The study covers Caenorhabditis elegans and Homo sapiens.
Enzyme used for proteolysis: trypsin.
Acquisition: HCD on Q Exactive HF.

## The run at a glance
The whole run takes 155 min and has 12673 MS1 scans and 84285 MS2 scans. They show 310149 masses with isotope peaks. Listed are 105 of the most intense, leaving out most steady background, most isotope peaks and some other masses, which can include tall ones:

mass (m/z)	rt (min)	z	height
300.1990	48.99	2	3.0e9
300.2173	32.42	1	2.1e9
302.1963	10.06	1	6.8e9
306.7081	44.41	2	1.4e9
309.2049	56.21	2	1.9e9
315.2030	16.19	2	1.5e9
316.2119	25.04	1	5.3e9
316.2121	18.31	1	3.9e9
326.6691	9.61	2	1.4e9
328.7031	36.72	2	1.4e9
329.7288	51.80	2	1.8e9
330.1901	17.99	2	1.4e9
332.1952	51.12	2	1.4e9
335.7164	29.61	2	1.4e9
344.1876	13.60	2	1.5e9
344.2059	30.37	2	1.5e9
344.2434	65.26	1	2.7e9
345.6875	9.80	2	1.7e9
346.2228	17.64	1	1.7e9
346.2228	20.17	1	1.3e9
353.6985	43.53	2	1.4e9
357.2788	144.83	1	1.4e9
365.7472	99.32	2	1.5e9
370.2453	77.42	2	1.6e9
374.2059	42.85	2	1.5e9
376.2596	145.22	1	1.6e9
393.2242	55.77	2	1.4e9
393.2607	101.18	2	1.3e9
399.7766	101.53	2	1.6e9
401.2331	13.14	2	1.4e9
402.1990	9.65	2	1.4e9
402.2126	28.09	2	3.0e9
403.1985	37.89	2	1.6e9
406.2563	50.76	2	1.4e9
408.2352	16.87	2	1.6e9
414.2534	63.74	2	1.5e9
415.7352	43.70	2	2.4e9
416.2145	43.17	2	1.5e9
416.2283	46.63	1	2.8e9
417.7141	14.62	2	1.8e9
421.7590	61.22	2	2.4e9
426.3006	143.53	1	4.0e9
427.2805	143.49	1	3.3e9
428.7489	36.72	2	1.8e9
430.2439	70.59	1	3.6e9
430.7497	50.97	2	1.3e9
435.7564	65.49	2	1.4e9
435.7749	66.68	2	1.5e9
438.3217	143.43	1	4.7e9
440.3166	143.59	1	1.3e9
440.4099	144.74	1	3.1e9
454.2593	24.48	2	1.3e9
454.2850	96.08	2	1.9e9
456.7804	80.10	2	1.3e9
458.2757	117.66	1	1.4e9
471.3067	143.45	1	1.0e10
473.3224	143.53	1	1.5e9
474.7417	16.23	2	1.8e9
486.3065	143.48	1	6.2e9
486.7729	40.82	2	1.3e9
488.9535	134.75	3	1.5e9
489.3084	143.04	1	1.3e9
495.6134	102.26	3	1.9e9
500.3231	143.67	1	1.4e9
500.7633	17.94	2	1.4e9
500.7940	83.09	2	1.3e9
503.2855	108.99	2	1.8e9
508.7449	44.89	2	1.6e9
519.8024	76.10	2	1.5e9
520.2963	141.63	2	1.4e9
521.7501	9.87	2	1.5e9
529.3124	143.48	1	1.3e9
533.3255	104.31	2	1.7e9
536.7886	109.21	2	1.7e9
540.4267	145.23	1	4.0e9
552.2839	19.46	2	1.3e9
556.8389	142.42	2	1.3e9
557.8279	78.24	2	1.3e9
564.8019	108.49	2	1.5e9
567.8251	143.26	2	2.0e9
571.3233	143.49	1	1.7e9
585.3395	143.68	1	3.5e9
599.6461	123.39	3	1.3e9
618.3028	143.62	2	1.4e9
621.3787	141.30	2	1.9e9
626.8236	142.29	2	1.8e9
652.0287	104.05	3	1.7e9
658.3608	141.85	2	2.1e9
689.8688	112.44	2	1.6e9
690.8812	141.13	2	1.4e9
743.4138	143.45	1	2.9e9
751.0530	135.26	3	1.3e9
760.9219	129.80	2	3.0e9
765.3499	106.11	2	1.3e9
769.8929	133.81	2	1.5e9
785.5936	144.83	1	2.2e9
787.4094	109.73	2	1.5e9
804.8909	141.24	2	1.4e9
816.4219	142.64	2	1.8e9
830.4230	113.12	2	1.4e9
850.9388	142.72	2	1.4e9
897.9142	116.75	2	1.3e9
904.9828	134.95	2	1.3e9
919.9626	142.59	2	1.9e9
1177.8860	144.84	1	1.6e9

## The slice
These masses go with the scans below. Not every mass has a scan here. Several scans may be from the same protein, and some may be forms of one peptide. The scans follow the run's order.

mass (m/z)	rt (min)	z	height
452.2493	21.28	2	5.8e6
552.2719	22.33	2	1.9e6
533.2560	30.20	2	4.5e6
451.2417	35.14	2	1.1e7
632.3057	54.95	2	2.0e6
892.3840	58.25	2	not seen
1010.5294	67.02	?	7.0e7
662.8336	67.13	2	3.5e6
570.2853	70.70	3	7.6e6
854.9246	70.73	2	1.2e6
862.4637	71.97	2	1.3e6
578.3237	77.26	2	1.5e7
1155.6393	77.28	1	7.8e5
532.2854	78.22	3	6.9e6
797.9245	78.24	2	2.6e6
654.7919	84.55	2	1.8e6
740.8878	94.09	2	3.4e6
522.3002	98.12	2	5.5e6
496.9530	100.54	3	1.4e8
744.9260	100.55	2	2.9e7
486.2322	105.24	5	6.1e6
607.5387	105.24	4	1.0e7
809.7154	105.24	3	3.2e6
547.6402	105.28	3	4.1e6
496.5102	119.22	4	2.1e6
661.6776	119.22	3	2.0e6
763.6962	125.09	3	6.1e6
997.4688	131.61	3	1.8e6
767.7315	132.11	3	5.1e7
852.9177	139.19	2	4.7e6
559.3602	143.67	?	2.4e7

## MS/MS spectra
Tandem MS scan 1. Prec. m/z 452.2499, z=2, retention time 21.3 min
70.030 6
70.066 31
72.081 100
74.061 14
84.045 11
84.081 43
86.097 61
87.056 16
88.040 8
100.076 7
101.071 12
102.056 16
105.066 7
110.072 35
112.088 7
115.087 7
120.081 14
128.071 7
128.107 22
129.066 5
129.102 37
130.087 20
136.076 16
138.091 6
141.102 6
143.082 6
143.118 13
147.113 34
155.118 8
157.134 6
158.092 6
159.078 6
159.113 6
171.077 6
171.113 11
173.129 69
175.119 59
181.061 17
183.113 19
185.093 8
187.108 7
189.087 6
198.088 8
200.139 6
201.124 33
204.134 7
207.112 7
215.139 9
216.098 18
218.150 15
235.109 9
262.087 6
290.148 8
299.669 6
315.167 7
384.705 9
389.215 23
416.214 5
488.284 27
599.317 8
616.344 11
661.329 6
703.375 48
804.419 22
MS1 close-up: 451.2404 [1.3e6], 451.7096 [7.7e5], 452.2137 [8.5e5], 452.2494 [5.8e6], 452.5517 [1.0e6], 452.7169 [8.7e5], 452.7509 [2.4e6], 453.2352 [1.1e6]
Leading candidate: VTSQVVDR
Certainty: 0.99
Could also be: none found
Fragment matches:
* 72.081 = immonium V
* 74.061 = immonium T
* 84.045 = immonium Q-NH3
* 88.040 = immonium D
* 101.071 = immonium Q
* 112.088 = immonium R-NH3
* 158.092 = y1-NH3
* 171.077 = int. TS-H2O
* 173.129 = a2
* 175.119 = y1
* 183.113 = b2-H2O
* 189.087 = int. TS
* 198.088 = int. SQ-H2O
* 201.124 = b2
* 216.098 = int. SQ
* 290.148 = y2
* 299.669 = y5-H2O++
* 315.167 = int. SQV
* 389.215 = y3
* 416.214 = b4
* 488.284 = y4
* 599.317 = y5-NH3
* 616.344 = y5
* 703.375 = y6
* 804.419 = y7

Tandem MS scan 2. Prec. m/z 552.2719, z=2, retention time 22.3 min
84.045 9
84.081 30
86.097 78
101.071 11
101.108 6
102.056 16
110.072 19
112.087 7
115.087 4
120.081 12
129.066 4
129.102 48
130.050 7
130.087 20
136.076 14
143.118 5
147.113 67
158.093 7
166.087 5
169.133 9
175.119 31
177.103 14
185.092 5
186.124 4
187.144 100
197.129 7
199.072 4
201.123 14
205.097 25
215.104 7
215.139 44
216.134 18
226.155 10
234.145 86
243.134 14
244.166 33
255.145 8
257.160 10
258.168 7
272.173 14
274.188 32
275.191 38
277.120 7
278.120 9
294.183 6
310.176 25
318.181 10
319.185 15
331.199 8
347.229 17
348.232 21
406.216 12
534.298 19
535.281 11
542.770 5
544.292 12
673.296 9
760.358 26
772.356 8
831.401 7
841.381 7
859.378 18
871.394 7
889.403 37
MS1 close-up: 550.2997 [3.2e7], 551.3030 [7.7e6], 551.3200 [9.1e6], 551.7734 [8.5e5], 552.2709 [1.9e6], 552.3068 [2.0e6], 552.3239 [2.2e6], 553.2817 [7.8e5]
Leading candidate: TLESESANPR
Certainty: 0.99
Could also be: none found
Fragment matches:
* 84.045 = immonium E-H2O
* 86.097 = immonium L/I
* 102.056 = immonium E
* 112.087 = immonium R-NH3
* 158.093 = y1-NH3
* 175.119 = y1
* 187.144 = a2
* 197.129 = b2-H2O
* 215.139 = b2
* 255.145 = y2-NH3
* 272.173 = y2
* 760.358 = y7
* 871.394 = y8-H2O
* 889.403 = y8

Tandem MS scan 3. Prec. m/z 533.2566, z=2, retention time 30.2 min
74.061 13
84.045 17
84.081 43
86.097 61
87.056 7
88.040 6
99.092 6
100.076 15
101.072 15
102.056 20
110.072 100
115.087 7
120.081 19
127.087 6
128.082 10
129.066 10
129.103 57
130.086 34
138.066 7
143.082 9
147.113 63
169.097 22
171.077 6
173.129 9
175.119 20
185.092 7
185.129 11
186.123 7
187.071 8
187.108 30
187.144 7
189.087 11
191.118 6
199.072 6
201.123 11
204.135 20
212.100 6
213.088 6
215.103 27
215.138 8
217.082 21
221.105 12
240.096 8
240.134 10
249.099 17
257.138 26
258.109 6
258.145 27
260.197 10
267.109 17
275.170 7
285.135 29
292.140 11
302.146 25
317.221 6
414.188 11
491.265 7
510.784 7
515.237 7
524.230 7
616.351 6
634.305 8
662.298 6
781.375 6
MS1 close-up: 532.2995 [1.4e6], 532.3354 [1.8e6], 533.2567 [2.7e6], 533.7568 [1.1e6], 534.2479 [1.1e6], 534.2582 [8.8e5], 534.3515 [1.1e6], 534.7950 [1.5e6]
Leading candidate: HFFTEEQK
Certainty: 0.99
Could also be: none found
Fragment matches:
* 74.061 = immonium T
* 84.045 = immonium E-H2O
* 84.081 = immonium K-NH3
* 101.072 = immonium Q
* 102.056 = immonium E
* 110.072 = immonium H
* 120.081 = immonium F
* 129.103 = y1-H2O
* 130.086 = y1-NH3
* 147.113 = y1
* 257.138 = a2
* 258.145 = y2-NH3
* 275.170 = y2
* 285.135 = b2
* 414.188 = b3-H2O
* 515.237 = b4-H2O
* 634.305 = y5
* 662.298 = b5
* 781.375 = y6

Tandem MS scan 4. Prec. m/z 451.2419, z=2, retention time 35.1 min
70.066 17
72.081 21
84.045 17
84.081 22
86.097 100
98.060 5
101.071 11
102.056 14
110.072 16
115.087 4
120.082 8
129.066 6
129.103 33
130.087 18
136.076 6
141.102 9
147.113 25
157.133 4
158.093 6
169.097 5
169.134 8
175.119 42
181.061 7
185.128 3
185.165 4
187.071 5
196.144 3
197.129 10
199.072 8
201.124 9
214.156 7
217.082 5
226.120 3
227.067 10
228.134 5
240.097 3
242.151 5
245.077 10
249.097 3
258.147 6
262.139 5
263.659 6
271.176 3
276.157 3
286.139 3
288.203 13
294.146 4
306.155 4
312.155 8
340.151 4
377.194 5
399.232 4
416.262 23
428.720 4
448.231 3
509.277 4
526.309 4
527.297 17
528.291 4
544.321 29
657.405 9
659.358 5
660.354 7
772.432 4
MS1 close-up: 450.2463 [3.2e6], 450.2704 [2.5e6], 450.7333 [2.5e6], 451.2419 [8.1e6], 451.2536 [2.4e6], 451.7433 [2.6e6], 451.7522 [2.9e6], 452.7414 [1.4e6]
Leading candidate: EDIQQIR
Certainty: 0.98
Could also be: none found
Fragment matches:
* 84.045 = immonium E-H2O
* 86.097 = immonium L/I
* 101.071 = immonium Q
* 102.056 = a1
* 158.093 = y1-NH3
* 175.119 = y1
* 214.156 = int. IQ-CO
* 217.082 = a2
* 227.067 = b2-H2O
* 242.151 = int. IQ
* 245.077 = b2
* 271.176 = y2-NH3
* 288.203 = y2
* 340.151 = b3-H2O
* 399.232 = y3-NH3
* 416.262 = y3
* 526.309 = y4-H2O
* 527.297 = y4-NH3
* 544.321 = y4
* 657.405 = y5
* 772.432 = y6

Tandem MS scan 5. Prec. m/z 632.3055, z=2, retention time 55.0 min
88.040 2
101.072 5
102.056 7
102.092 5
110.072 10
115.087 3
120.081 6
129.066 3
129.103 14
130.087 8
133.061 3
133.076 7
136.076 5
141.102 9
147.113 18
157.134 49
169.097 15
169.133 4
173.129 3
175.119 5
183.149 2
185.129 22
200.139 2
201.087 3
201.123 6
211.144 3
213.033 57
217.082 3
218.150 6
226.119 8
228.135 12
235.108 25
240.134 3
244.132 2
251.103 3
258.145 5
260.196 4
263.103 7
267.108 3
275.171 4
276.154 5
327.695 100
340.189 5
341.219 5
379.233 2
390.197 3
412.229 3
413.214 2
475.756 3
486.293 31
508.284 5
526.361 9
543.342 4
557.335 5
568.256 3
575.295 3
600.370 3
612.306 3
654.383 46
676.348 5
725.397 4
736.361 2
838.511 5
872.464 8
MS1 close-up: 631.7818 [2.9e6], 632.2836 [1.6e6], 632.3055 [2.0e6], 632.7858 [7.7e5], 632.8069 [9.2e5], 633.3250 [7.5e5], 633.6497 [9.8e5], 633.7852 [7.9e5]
Leading candidate: DFEPVTYGHAK
Certainty: 0.99
Could also be: none found
Fragment matches:
* 88.040 = a1
* 102.056 = immonium E
* 110.072 = immonium H
* 120.081 = immonium F
* 129.103 = y1-H2O
* 130.087 = y1-NH3
* 136.076 = immonium Y
* 147.113 = y1
* 200.139 = y2-H2O
* 201.123 = y2-NH3
* 218.150 = y2
* 235.108 = a2
* 263.103 = b2
* 412.229 = y4
* 575.295 = y5
* 676.348 = y6
* 872.464 = y8

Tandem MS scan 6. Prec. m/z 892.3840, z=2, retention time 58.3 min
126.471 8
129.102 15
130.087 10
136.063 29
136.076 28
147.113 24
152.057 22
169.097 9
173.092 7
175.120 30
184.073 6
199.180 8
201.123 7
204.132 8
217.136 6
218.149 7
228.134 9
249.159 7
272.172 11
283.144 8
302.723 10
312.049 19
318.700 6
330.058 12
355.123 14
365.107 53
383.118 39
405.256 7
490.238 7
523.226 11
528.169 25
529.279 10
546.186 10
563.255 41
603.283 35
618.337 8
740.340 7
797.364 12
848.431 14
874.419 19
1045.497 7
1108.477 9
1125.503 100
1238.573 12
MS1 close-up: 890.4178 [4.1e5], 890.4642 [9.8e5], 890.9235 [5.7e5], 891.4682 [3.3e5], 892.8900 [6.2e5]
Leading candidate: unidentified

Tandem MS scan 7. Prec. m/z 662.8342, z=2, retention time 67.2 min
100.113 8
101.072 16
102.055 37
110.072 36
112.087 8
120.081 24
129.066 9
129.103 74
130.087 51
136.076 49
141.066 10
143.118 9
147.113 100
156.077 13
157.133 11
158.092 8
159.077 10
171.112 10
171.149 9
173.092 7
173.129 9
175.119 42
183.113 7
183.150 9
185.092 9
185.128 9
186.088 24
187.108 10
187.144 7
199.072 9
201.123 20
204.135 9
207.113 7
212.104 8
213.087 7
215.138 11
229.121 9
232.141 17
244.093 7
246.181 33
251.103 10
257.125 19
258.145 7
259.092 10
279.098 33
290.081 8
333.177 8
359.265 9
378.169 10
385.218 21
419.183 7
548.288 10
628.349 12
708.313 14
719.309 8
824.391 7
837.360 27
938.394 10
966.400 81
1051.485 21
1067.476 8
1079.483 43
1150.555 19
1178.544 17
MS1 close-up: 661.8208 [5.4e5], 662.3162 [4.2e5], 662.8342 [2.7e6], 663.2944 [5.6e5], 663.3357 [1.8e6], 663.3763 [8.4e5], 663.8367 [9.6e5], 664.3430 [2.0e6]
Leading candidate: RLDYC[+57.0215]EELVK
Certainty: 0.99
Could also be: none found
Fragment matches:
* 102.055 = immonium E
* 112.087 = immonium R-NH3
* 129.103 = y1-H2O
* 130.087 = y1-NH3
* 136.076 = immonium Y
* 147.113 = y1
* 201.123 = int. LD-CO
* 229.121 = int. LD
* 246.181 = y2
* 251.103 = int. DY-CO
* 259.092 = int. EE
* 279.098 = int. DY
* 290.081 = int. C[+57.0215]E
* 359.265 = y3
* 385.218 = b3
* 419.183 = b6++
* 548.288 = b4
* 708.313 = b5
* 837.360 = b6
* 966.400 = b7
* 1051.485 = a8
* 1079.483 = b8
* 1150.555 = y9-H2O
* 1178.544 = b9

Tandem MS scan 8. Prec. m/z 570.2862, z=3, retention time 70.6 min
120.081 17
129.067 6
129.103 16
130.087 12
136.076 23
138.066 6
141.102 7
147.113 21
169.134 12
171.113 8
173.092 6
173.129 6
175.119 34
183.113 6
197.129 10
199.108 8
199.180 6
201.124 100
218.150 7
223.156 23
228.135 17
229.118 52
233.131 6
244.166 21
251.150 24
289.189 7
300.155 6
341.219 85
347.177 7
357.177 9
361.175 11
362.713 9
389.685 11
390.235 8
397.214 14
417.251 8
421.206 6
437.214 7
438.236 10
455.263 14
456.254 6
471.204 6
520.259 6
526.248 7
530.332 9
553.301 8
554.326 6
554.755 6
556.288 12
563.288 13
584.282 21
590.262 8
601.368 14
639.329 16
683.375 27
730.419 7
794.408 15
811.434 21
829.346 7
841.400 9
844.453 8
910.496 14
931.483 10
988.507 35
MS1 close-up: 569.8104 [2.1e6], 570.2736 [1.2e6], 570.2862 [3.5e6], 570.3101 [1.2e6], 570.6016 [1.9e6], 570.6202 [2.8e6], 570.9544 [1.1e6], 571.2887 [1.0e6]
Leading candidate: HLDAFHGSNEAILER
Certainty: 0.99
Could also be: none found
Fragment matches:
* 120.081 = immonium F
* 175.119 = y1
* 223.156 = a2
* 251.150 = b2
* 300.155 = int. LDA
* 361.175 = b6++
* 389.685 = b7++
* 417.251 = y3
* 437.214 = b4
* 530.332 = y4
* 556.288 = a5
* 563.288 = y10++
* 584.282 = b5
* 590.262 = b11++
* 601.368 = y5
* 730.419 = y6
* 844.453 = y7
* 931.483 = y8
* 988.507 = y9

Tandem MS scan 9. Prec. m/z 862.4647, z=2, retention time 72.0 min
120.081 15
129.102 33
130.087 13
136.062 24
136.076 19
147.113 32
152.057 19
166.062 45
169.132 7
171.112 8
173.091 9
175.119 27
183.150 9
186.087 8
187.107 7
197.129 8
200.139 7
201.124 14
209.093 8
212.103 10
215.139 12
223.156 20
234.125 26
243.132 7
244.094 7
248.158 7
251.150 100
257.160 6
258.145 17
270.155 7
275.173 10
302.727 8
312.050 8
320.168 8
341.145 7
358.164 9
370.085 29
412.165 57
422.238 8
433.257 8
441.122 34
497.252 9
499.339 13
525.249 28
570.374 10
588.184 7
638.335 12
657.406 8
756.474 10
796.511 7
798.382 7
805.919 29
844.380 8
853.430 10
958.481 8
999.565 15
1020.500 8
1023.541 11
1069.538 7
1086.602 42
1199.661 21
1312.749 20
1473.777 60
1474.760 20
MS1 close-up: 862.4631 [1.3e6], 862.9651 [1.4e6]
Leading candidate: IHC[+57.0215]LISNEVSAPVRK at M+1
Certainty: 0.55
Could also be: IHC[+57.0215]LISN[+0.9840]EVSAPVRK (prob. 0.30)
Fragment matches for the first candidate:
* 129.102 = y1-H2O
* 130.087 = y1-NH3
* 147.113 = y1
* 223.156 = a2
* 251.150 = b2
* 258.145 = int. VSA
* 499.339 = y4
* 525.249 = b9-NH3++
* 570.374 = y5
* 657.406 = y6
* 756.474 = y7
* 999.565 = y9
* 1086.602 = y10
* 1199.661 = y11
* 1312.749 = y12

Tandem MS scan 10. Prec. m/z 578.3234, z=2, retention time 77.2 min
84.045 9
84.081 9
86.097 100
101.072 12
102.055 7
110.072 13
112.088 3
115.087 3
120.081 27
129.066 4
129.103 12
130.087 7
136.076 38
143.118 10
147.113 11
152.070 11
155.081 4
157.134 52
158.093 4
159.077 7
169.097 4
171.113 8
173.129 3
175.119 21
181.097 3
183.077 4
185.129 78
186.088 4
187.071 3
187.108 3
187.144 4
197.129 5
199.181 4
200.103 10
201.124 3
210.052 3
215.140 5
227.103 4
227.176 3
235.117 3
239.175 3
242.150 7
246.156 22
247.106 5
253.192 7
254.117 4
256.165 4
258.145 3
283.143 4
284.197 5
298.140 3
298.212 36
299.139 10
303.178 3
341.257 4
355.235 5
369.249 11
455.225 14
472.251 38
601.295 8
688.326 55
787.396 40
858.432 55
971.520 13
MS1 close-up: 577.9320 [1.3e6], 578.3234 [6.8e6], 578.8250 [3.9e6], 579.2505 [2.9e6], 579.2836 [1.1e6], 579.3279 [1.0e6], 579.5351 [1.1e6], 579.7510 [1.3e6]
Leading candidate: ALIAVSEPEAR
Certainty: 0.99
Could also be: none found
Fragment matches:
* 84.045 = immonium E-H2O
* 86.097 = immonium L/I
* 102.055 = immonium E
* 112.088 = immonium R-NH3
* 143.118 = int. AV-CO
* 157.134 = a2
* 158.093 = y1-NH3
* 169.097 = int. VS-H2O
* 171.113 = int. AV
* 175.119 = y1
* 185.129 = b2
* 187.108 = int. VS
* 199.181 = int. LI-CO
* 227.103 = int. EP
* 227.176 = int. LI
* 246.156 = y2
* 258.145 = int. AVS
* 284.197 = int. IAV
* 298.140 = int. PEA
* 298.212 = b3
* 341.257 = a4
* 369.249 = b4
* 455.225 = y4-NH3
* 472.251 = y4
* 601.295 = y5
* 688.326 = y6
* 787.396 = y7
* 858.432 = y8
* 971.520 = y9

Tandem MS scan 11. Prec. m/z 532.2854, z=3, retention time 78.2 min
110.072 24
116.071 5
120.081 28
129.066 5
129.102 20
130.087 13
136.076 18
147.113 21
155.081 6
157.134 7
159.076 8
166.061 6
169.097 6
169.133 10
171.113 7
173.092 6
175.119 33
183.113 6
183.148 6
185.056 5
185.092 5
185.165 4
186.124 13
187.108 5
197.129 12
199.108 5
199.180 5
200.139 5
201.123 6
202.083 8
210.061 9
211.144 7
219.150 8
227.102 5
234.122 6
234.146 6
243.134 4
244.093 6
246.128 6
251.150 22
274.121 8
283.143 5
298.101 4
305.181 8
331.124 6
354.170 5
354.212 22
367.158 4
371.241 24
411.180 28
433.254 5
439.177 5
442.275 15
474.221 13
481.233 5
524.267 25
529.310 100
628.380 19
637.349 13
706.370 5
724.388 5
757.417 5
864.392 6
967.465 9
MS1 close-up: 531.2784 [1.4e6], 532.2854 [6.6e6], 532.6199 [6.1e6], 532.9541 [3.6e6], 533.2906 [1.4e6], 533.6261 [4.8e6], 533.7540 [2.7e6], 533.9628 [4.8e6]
Leading candidate: IHC[+57.0215]LISNEVSAPVR
Certainty: 0.99
Could also be: none found
Fragment matches:
* 110.072 = immonium H
* 159.076 = int. SA
* 169.097 = int. AP
* 169.133 = int. PV-CO
* 175.119 = y1
* 183.113 = int. IS-H2O
* 186.124 = y3++
* 187.108 = int. VS
* 197.129 = int. PV
* 201.123 = int. IS
* 202.083 = int. SN
* 244.093 = int. NE
* 246.128 = int. C[+57.0215]L-CO
* 251.150 = b2
* 274.121 = int. C[+57.0215]L
* 331.124 = int. SNE
* 354.212 = y3-NH3
* 371.241 = y3
* 411.180 = b3
* 442.275 = y4
* 524.267 = b4
* 529.310 = y5
* 628.380 = y6
* 637.349 = b5
* 706.370 = b6-H2O
* 724.388 = b6
* 757.417 = y7
* 967.465 = b8

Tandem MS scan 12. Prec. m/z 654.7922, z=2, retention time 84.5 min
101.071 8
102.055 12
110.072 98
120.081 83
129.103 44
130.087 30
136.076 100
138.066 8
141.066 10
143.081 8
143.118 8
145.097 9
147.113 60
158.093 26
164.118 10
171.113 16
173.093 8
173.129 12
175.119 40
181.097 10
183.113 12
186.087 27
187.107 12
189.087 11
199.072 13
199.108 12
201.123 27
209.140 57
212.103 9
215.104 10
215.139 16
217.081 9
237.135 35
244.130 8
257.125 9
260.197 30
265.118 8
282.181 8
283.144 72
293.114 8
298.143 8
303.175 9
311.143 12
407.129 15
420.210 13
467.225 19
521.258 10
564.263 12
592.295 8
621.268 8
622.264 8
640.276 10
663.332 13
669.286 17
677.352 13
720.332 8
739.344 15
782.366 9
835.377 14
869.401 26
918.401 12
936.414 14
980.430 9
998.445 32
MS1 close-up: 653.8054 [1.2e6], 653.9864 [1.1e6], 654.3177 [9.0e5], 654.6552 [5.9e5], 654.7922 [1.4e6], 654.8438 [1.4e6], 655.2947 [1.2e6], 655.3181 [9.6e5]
Leading candidate: FYESLSDYER
Certainty: 0.99
Could also be: none found
Fragment matches:
* 102.055 = immonium E
* 120.081 = immonium F
* 136.076 = immonium Y
* 158.093 = y1-NH3
* 175.119 = y1
* 283.144 = a2
* 311.143 = b2
* 467.225 = y3
* 669.286 = y5
* 782.366 = y6
* 869.401 = y7
* 980.430 = y8-H2O
* 998.445 = y8

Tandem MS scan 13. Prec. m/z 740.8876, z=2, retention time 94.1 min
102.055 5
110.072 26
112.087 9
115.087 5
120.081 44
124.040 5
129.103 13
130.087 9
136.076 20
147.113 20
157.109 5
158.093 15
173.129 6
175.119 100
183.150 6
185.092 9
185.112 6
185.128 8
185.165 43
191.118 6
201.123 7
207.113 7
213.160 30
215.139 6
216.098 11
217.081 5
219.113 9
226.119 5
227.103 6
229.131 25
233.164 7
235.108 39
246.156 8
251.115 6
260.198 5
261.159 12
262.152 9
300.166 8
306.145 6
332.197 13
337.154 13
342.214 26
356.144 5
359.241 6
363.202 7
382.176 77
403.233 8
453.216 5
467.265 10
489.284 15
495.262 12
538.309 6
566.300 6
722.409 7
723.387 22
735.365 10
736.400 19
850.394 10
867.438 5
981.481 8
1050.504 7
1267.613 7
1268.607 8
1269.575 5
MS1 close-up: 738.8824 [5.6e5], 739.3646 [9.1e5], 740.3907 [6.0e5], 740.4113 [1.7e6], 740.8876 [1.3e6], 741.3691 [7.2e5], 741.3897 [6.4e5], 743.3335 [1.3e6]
Leading candidate: LVFASLDGTNTSQK
Certainty: 0.90
Could also be: none found
Fragment matches:
* 120.081 = immonium F
* 129.103 = y1-H2O
* 130.087 = y1-NH3
* 147.113 = y1
* 185.165 = a2
* 213.160 = b2
* 306.145 = int. FAS
* 342.214 = b3-H2O
* 735.365 = y7
* 850.394 = y8
* 1050.504 = y10
* 1268.607 = y12

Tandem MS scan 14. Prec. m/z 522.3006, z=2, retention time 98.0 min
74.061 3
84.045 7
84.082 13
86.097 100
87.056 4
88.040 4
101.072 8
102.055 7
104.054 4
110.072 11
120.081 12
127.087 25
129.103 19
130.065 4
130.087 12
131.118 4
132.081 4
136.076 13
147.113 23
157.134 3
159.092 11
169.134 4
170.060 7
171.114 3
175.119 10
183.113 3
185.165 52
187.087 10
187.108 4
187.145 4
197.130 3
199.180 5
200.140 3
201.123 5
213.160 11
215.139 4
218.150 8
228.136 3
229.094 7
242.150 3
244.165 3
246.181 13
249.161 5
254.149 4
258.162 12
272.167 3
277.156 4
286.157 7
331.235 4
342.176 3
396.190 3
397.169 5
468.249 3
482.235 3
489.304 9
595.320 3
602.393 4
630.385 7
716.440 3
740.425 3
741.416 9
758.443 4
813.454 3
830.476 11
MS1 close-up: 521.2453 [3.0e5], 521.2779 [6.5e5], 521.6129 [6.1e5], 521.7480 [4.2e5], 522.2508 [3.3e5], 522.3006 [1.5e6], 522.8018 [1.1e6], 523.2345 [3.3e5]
Leading candidate: VWQGLDVVK
Certainty: 0.98
Could also be: none found
Fragment matches:
* 84.045 = immonium Q-NH3
* 84.082 = immonium K-NH3
* 86.097 = immonium L/I
* 88.040 = immonium D
* 101.072 = immonium Q
* 129.103 = y1-H2O
* 130.087 = y1-NH3
* 147.113 = y1
* 159.092 = immonium W
* 246.181 = y2
* 258.162 = a2
* 286.157 = b2
* 630.385 = y6
* 740.425 = y7-H2O
* 741.416 = y7-NH3
* 758.443 = y7

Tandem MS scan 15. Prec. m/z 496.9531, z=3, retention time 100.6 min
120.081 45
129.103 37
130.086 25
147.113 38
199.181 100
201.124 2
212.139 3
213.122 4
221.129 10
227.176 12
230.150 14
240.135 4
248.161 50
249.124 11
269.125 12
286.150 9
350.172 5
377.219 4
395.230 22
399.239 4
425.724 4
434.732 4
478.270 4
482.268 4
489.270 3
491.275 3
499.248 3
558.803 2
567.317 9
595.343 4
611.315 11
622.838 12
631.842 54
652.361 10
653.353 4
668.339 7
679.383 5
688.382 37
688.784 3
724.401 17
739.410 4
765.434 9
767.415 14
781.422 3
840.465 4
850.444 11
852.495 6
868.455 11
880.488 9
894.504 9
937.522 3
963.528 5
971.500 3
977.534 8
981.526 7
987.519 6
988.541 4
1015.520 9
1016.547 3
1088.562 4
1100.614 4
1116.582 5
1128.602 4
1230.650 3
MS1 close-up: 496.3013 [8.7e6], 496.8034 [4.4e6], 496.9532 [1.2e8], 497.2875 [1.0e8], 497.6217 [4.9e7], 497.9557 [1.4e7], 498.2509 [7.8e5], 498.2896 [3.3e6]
Leading candidate: LIERPDLGVTFTK
Certainty: 0.99
Could also be: none found
Fragment matches:
* 120.081 = immonium F
* 129.103 = y1-H2O
* 130.086 = y1-NH3
* 147.113 = y1
* 199.181 = a2
* 201.124 = int. VT
* 221.129 = int. TF-CO
* 227.176 = b2
* 230.150 = y2-H2O
* 248.161 = y2
* 249.124 = int. TF
* 286.150 = int. ER
* 350.172 = int. TFT
* 377.219 = y3-H2O
* 395.230 = y3
* 478.270 = y4-H2O
* 489.270 = y9++
* 491.275 = parent-NH3+++
* 558.803 = y10-NH3++
* 567.317 = y10++
* 595.343 = y5
* 622.838 = y11-H2O++
* 631.842 = y11++
* 652.361 = y6
* 679.383 = y12-H2O++
* 688.382 = y12++
* 724.401 = b6
* 880.488 = y8
* 894.504 = b8
* 977.534 = y9

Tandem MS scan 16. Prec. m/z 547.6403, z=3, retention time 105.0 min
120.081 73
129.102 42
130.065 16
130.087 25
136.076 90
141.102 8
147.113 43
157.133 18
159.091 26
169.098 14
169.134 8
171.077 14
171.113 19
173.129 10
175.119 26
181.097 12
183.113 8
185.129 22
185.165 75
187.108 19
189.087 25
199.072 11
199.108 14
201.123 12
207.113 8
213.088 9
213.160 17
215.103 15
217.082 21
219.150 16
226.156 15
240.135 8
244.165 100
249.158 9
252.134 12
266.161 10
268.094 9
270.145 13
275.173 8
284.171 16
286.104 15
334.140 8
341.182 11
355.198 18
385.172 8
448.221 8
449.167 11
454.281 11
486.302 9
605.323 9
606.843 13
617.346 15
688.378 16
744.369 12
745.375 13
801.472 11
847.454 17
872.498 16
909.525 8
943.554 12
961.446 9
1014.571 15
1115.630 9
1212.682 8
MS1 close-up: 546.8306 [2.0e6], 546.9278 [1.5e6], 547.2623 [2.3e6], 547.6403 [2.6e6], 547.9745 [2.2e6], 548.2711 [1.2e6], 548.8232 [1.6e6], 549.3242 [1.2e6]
Leading candidate: VISEPTAAALAYGLHK
Certainty: 0.99
Could also be: none found
Fragment matches:
* 129.102 = y1-H2O
* 130.087 = y1-NH3
* 136.076 = immonium Y
* 147.113 = y1
* 185.165 = a2
* 213.160 = b2
* 252.134 = int. PTA-H2O
* 266.161 = y2-H2O
* 270.145 = int. PTA
* 284.171 = y2
* 341.182 = int. PTAA
* 454.281 = y4
* 606.843 = y12++
* 617.346 = y5
* 688.378 = y6
* 801.472 = y7
* 872.498 = y8
* 943.554 = y9
* 1014.571 = y10
* 1115.630 = y11
* 1212.682 = y12

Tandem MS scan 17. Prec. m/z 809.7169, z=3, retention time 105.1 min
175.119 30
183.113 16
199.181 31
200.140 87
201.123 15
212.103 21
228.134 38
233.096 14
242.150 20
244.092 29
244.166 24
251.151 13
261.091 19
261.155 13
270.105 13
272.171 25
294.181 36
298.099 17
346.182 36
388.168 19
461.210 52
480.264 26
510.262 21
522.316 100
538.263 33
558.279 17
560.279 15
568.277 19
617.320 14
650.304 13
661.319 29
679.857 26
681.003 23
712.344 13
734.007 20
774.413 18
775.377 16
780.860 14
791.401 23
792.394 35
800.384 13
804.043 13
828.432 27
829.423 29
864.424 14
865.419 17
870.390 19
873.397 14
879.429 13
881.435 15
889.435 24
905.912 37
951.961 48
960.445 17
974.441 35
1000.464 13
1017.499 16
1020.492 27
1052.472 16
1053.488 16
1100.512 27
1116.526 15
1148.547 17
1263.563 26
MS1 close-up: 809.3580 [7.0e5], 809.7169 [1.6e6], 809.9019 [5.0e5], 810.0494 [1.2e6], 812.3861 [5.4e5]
Leading candidate: NIC[+57.0215]HGSDAVDSANREIAHWFK
Certainty: 0.90
Could also be: none found
Fragment matches:
* 200.140 = a2
* 228.134 = b2
* 294.181 = y2
* 388.168 = b3
* 480.264 = y3
* 617.320 = y4
* 679.857 = y11++
* 734.007 = y19+++
* 804.043 = parent-NH3+++
* 870.390 = b16++
* 905.912 = b17++
* 951.961 = y17++
* 974.441 = b18++
* 1020.492 = y18++
* 1100.512 = y19++
* 1148.547 = y20-NH3++

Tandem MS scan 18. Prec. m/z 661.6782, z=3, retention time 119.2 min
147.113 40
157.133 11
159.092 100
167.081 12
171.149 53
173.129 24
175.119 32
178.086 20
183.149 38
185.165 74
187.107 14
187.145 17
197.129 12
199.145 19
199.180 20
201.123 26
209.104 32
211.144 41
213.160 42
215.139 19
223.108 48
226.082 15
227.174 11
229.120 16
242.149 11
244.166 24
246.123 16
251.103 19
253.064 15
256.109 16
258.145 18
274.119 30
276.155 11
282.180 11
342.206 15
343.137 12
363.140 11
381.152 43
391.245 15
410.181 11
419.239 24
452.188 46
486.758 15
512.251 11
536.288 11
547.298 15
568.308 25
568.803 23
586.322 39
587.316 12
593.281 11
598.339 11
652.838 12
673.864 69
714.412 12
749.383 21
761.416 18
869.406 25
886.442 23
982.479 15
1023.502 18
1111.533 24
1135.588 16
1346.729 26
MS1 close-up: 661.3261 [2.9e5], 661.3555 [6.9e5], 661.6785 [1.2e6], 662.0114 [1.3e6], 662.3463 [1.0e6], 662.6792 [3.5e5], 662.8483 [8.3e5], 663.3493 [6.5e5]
Leading candidate: YSWSIPLIHHYPNVEK
Certainty: 0.99
Could also be: none found
Fragment matches:
* 147.113 = y1
* 159.092 = immonium W
* 223.108 = a2
* 251.103 = b2
* 258.145 = y2-H2O
* 276.155 = y2
* 512.251 = y8++
* 568.308 = y5-H2O
* 568.803 = y9++
* 586.322 = y5
* 673.864 = y11++
* 749.383 = y6
* 761.416 = int. PLIHHY
* 869.406 = y7-NH3
* 886.442 = y7
* 1023.502 = y8
* 1346.729 = y11

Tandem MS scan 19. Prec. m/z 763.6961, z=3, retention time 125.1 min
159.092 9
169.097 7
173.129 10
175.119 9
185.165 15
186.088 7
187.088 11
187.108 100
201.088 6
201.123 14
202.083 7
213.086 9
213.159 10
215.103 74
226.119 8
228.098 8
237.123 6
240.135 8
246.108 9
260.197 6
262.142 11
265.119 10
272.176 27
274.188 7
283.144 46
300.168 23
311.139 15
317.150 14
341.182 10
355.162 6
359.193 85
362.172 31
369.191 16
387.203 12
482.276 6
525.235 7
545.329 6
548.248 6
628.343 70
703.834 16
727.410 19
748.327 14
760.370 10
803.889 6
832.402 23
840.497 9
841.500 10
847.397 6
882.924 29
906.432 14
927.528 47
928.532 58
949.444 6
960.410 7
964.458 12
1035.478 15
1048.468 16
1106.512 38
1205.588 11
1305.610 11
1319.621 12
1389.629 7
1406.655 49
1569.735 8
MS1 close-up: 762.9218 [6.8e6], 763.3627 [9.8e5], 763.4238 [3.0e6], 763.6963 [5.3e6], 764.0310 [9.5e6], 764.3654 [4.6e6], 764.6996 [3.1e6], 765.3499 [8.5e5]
Leading candidate: DVFYTGSISNVAEFREDPDK
Certainty: 0.99
Could also be: none found
Fragment matches:
* 173.129 = int. SI-CO
* 187.108 = a2
* 201.088 = int. AE
* 201.123 = int. SI
* 202.083 = int. SN
* 213.086 = int. DP
* 215.103 = b2
* 228.098 = int. TGS-H2O
* 237.123 = int. YT-CO
* 246.108 = int. TGS
* 262.142 = y2
* 265.119 = int. YT
* 283.144 = int. FY-CO
* 311.139 = int. FY
* 341.182 = y3-H2O
* 359.193 = y3
* 362.172 = b3
* 525.235 = b4
* 548.248 = int. FRED
* 703.834 = y12++
* 760.370 = y13++
* 803.889 = y14++
* 832.402 = y15++
* 882.924 = y16++
* 906.432 = y7
* 964.458 = y17++
* 1035.478 = y8
* 1106.512 = y9
* 1205.588 = y10
* 1319.621 = y11
* 1389.629 = y12-NH3
* 1406.655 = y12

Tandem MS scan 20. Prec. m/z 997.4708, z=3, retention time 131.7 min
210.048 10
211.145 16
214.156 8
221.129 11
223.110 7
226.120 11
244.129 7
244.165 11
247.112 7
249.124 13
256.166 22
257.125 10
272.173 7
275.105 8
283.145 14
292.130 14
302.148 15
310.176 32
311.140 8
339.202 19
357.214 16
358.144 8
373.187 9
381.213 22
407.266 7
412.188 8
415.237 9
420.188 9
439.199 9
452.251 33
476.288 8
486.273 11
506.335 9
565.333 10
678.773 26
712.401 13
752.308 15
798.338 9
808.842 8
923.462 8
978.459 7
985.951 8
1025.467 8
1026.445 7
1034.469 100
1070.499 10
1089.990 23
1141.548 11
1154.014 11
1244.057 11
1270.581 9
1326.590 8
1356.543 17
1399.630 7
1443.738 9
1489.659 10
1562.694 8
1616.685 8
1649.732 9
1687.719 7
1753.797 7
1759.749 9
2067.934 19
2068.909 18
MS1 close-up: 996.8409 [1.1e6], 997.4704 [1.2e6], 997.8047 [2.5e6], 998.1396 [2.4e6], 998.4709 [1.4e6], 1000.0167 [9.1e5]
Leading candidate: LAATFYQQPPSHSYEEANEDFLAAYK
Certainty: 0.99
Could also be: none found
Fragment matches:
* 221.129 = int. TF-CO
* 226.120 = int. QP
* 244.129 = int. AAT
* 249.124 = int. TF
* 256.166 = b3
* 257.125 = int. QQ
* 283.145 = int. FY-CO
* 292.130 = int. YQ
* 310.176 = y2
* 311.140 = int. FY
* 339.202 = b4-H2O
* 357.214 = b4
* 381.213 = y3
* 412.188 = int. TFY
* 420.188 = int. YQQ
* 439.199 = int. FYQ
* 452.251 = y4
* 486.273 = b5-H2O
* 565.333 = y5
* 712.401 = y6
* 923.462 = b8
* 985.951 = y17++
* 1025.467 = y18-H2O++
* 1034.469 = y18++
* 1070.499 = y9
* 1089.990 = y19-NH3++
* 1141.548 = y10
* 1154.014 = y20-NH3++
* 1244.057 = y21++
* 1270.581 = y11
* 1399.630 = y12
* 1562.694 = y13
* 1649.732 = y14
* 2067.934 = y18

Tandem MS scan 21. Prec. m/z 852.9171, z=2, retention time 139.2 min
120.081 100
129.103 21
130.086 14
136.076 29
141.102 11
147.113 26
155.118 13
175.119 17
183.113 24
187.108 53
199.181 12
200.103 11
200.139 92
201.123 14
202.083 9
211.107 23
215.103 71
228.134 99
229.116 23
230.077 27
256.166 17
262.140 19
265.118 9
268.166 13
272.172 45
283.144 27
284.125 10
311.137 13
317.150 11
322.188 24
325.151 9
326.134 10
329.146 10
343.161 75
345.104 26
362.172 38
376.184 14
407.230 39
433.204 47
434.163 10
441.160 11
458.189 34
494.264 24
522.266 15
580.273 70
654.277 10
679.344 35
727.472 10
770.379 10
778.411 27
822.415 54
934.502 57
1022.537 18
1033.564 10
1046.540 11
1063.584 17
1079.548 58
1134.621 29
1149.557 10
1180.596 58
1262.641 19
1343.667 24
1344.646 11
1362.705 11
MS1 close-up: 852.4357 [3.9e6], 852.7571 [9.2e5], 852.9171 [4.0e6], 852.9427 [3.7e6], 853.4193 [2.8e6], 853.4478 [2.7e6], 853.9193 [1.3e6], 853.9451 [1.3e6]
Against scan 19, the neutral mass is about 584.25 Da lighter. Shared peaks include that scan's b2 and b3. Shifted by that mass: that scan's y7 to 322.188 (y2 here), y9 to 522.266 (y4 here), y12 to 822.415 (y7 here).
Leading candidate: DVFYTGSISNVAEFR
Certainty: 0.99
Could also be: none found
Fragment matches:
* 120.081 = immonium F
* 136.076 = immonium Y
* 175.119 = y1
* 187.108 = a2
* 215.103 = b2
* 322.188 = y2
* 362.172 = b3
* 522.266 = y4
* 822.415 = y7
* 1022.537 = y9
* 1079.548 = y10
* 1180.596 = y11
* 1343.667 = y12

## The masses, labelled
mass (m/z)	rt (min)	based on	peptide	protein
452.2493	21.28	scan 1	VTSQVVDR	pezo-1
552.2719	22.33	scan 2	TLESESANPR	dhs-20
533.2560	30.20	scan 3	HFFTEEQK	stc-1
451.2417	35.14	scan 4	EDIQQIR	stc-1
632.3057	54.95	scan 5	DFEPVTYGHAK	pezo-1
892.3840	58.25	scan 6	unknown	-
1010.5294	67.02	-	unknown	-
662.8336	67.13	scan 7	RLDYC[+57.0215]EELVK	DUF155 domain-containing protein (G5EEZ0)
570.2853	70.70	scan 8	HLDAFHGSNEAILER	DUF155 domain-containing protein (G5EEZ0)
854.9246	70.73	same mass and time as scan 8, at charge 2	HLDAFHGSNEAILER	DUF155 domain-containing protein (G5EEZ0)
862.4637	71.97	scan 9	IHC[+57.0215]LISNEVSAPVRK at M+1 (uncertain)	gyg-1
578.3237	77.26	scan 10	ALIAVSEPEAR	pezo-1
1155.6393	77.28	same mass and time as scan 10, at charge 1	ALIAVSEPEAR	pezo-1
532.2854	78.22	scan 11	IHC[+57.0215]LISNEVSAPVR	gyg-1
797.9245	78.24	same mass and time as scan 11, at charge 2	IHC[+57.0215]LISNEVSAPVR	gyg-1
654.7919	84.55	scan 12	FYESLSDYER	pezo-1
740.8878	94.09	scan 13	LVFASLDGTNTSQK	HotDog ACOT-type domain-containing protein (Q23044)
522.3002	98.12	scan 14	VWQGLDVVK	ndk-1
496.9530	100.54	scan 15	LIERPDLGVTFTK	gyg-1
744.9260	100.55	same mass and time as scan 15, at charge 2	LIERPDLGVTFTK	gyg-1
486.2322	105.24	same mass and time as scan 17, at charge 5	NIC[+57.0215]HGSDAVDSANREIAHWFK	ndk-1
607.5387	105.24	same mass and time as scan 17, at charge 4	NIC[+57.0215]HGSDAVDSANREIAHWFK	ndk-1
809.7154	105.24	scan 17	NIC[+57.0215]HGSDAVDSANREIAHWFK	ndk-1
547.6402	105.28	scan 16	VISEPTAAALAYGLHK	stc-1
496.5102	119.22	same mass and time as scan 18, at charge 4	YSWSIPLIHHYPNVEK	acl-6
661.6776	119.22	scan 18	YSWSIPLIHHYPNVEK	acl-6
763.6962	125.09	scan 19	DVFYTGSISNVAEFREDPDK	mct-6
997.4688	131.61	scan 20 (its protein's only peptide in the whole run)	LAATFYQQPPSHSYEEANEDFLAAYK	rmd-3 (rests on one peptide)
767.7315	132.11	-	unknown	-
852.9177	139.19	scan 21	DVFYTGSISNVAEFR	mct-6
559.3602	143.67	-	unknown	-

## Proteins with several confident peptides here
- Scans 1, 5, 10 and 12: 4 peptides of Piezo-type mechanosensitive ion channel component 1 (pezo-1, A0A061ACU2). These scans cover residues 425-432, 581-590, 1388-1398 and 1472-1482 of its 2442 residues.
- Scans 3, 4 and 16: 3 peptides of Heat shock 70 kDa protein 13 (stc-1, Q20752). These scans cover residues 207-222, 291-297 and 432-439 of its 450 residues.
- Scans 7 and 8: 2 peptides of DUF155 domain-containing protein (CELE_ZK1010.2, G5EEZ0). These scans cover residues 192-206 and 307-316 of its 374 residues.
- Scans 9, 11 and 15: 3 peptides of Glycogenin-1 (gyg-1, H2KYQ5). These scans cover residues 34-48 and 73-85 of its 429 residues.
- Scans 14 and 17: 2 peptides of Nucleoside diphosphate kinase (ndk-1, Q93576). These scans cover residues 77-85 and 115-135 of its 153 residues.
- Scans 19 and 21: 2 peptides of Major facilitator superfamily (MFS) profile domain-containing protein (mct-6, O17328). These scans cover residues 296-315 of its 594 residues.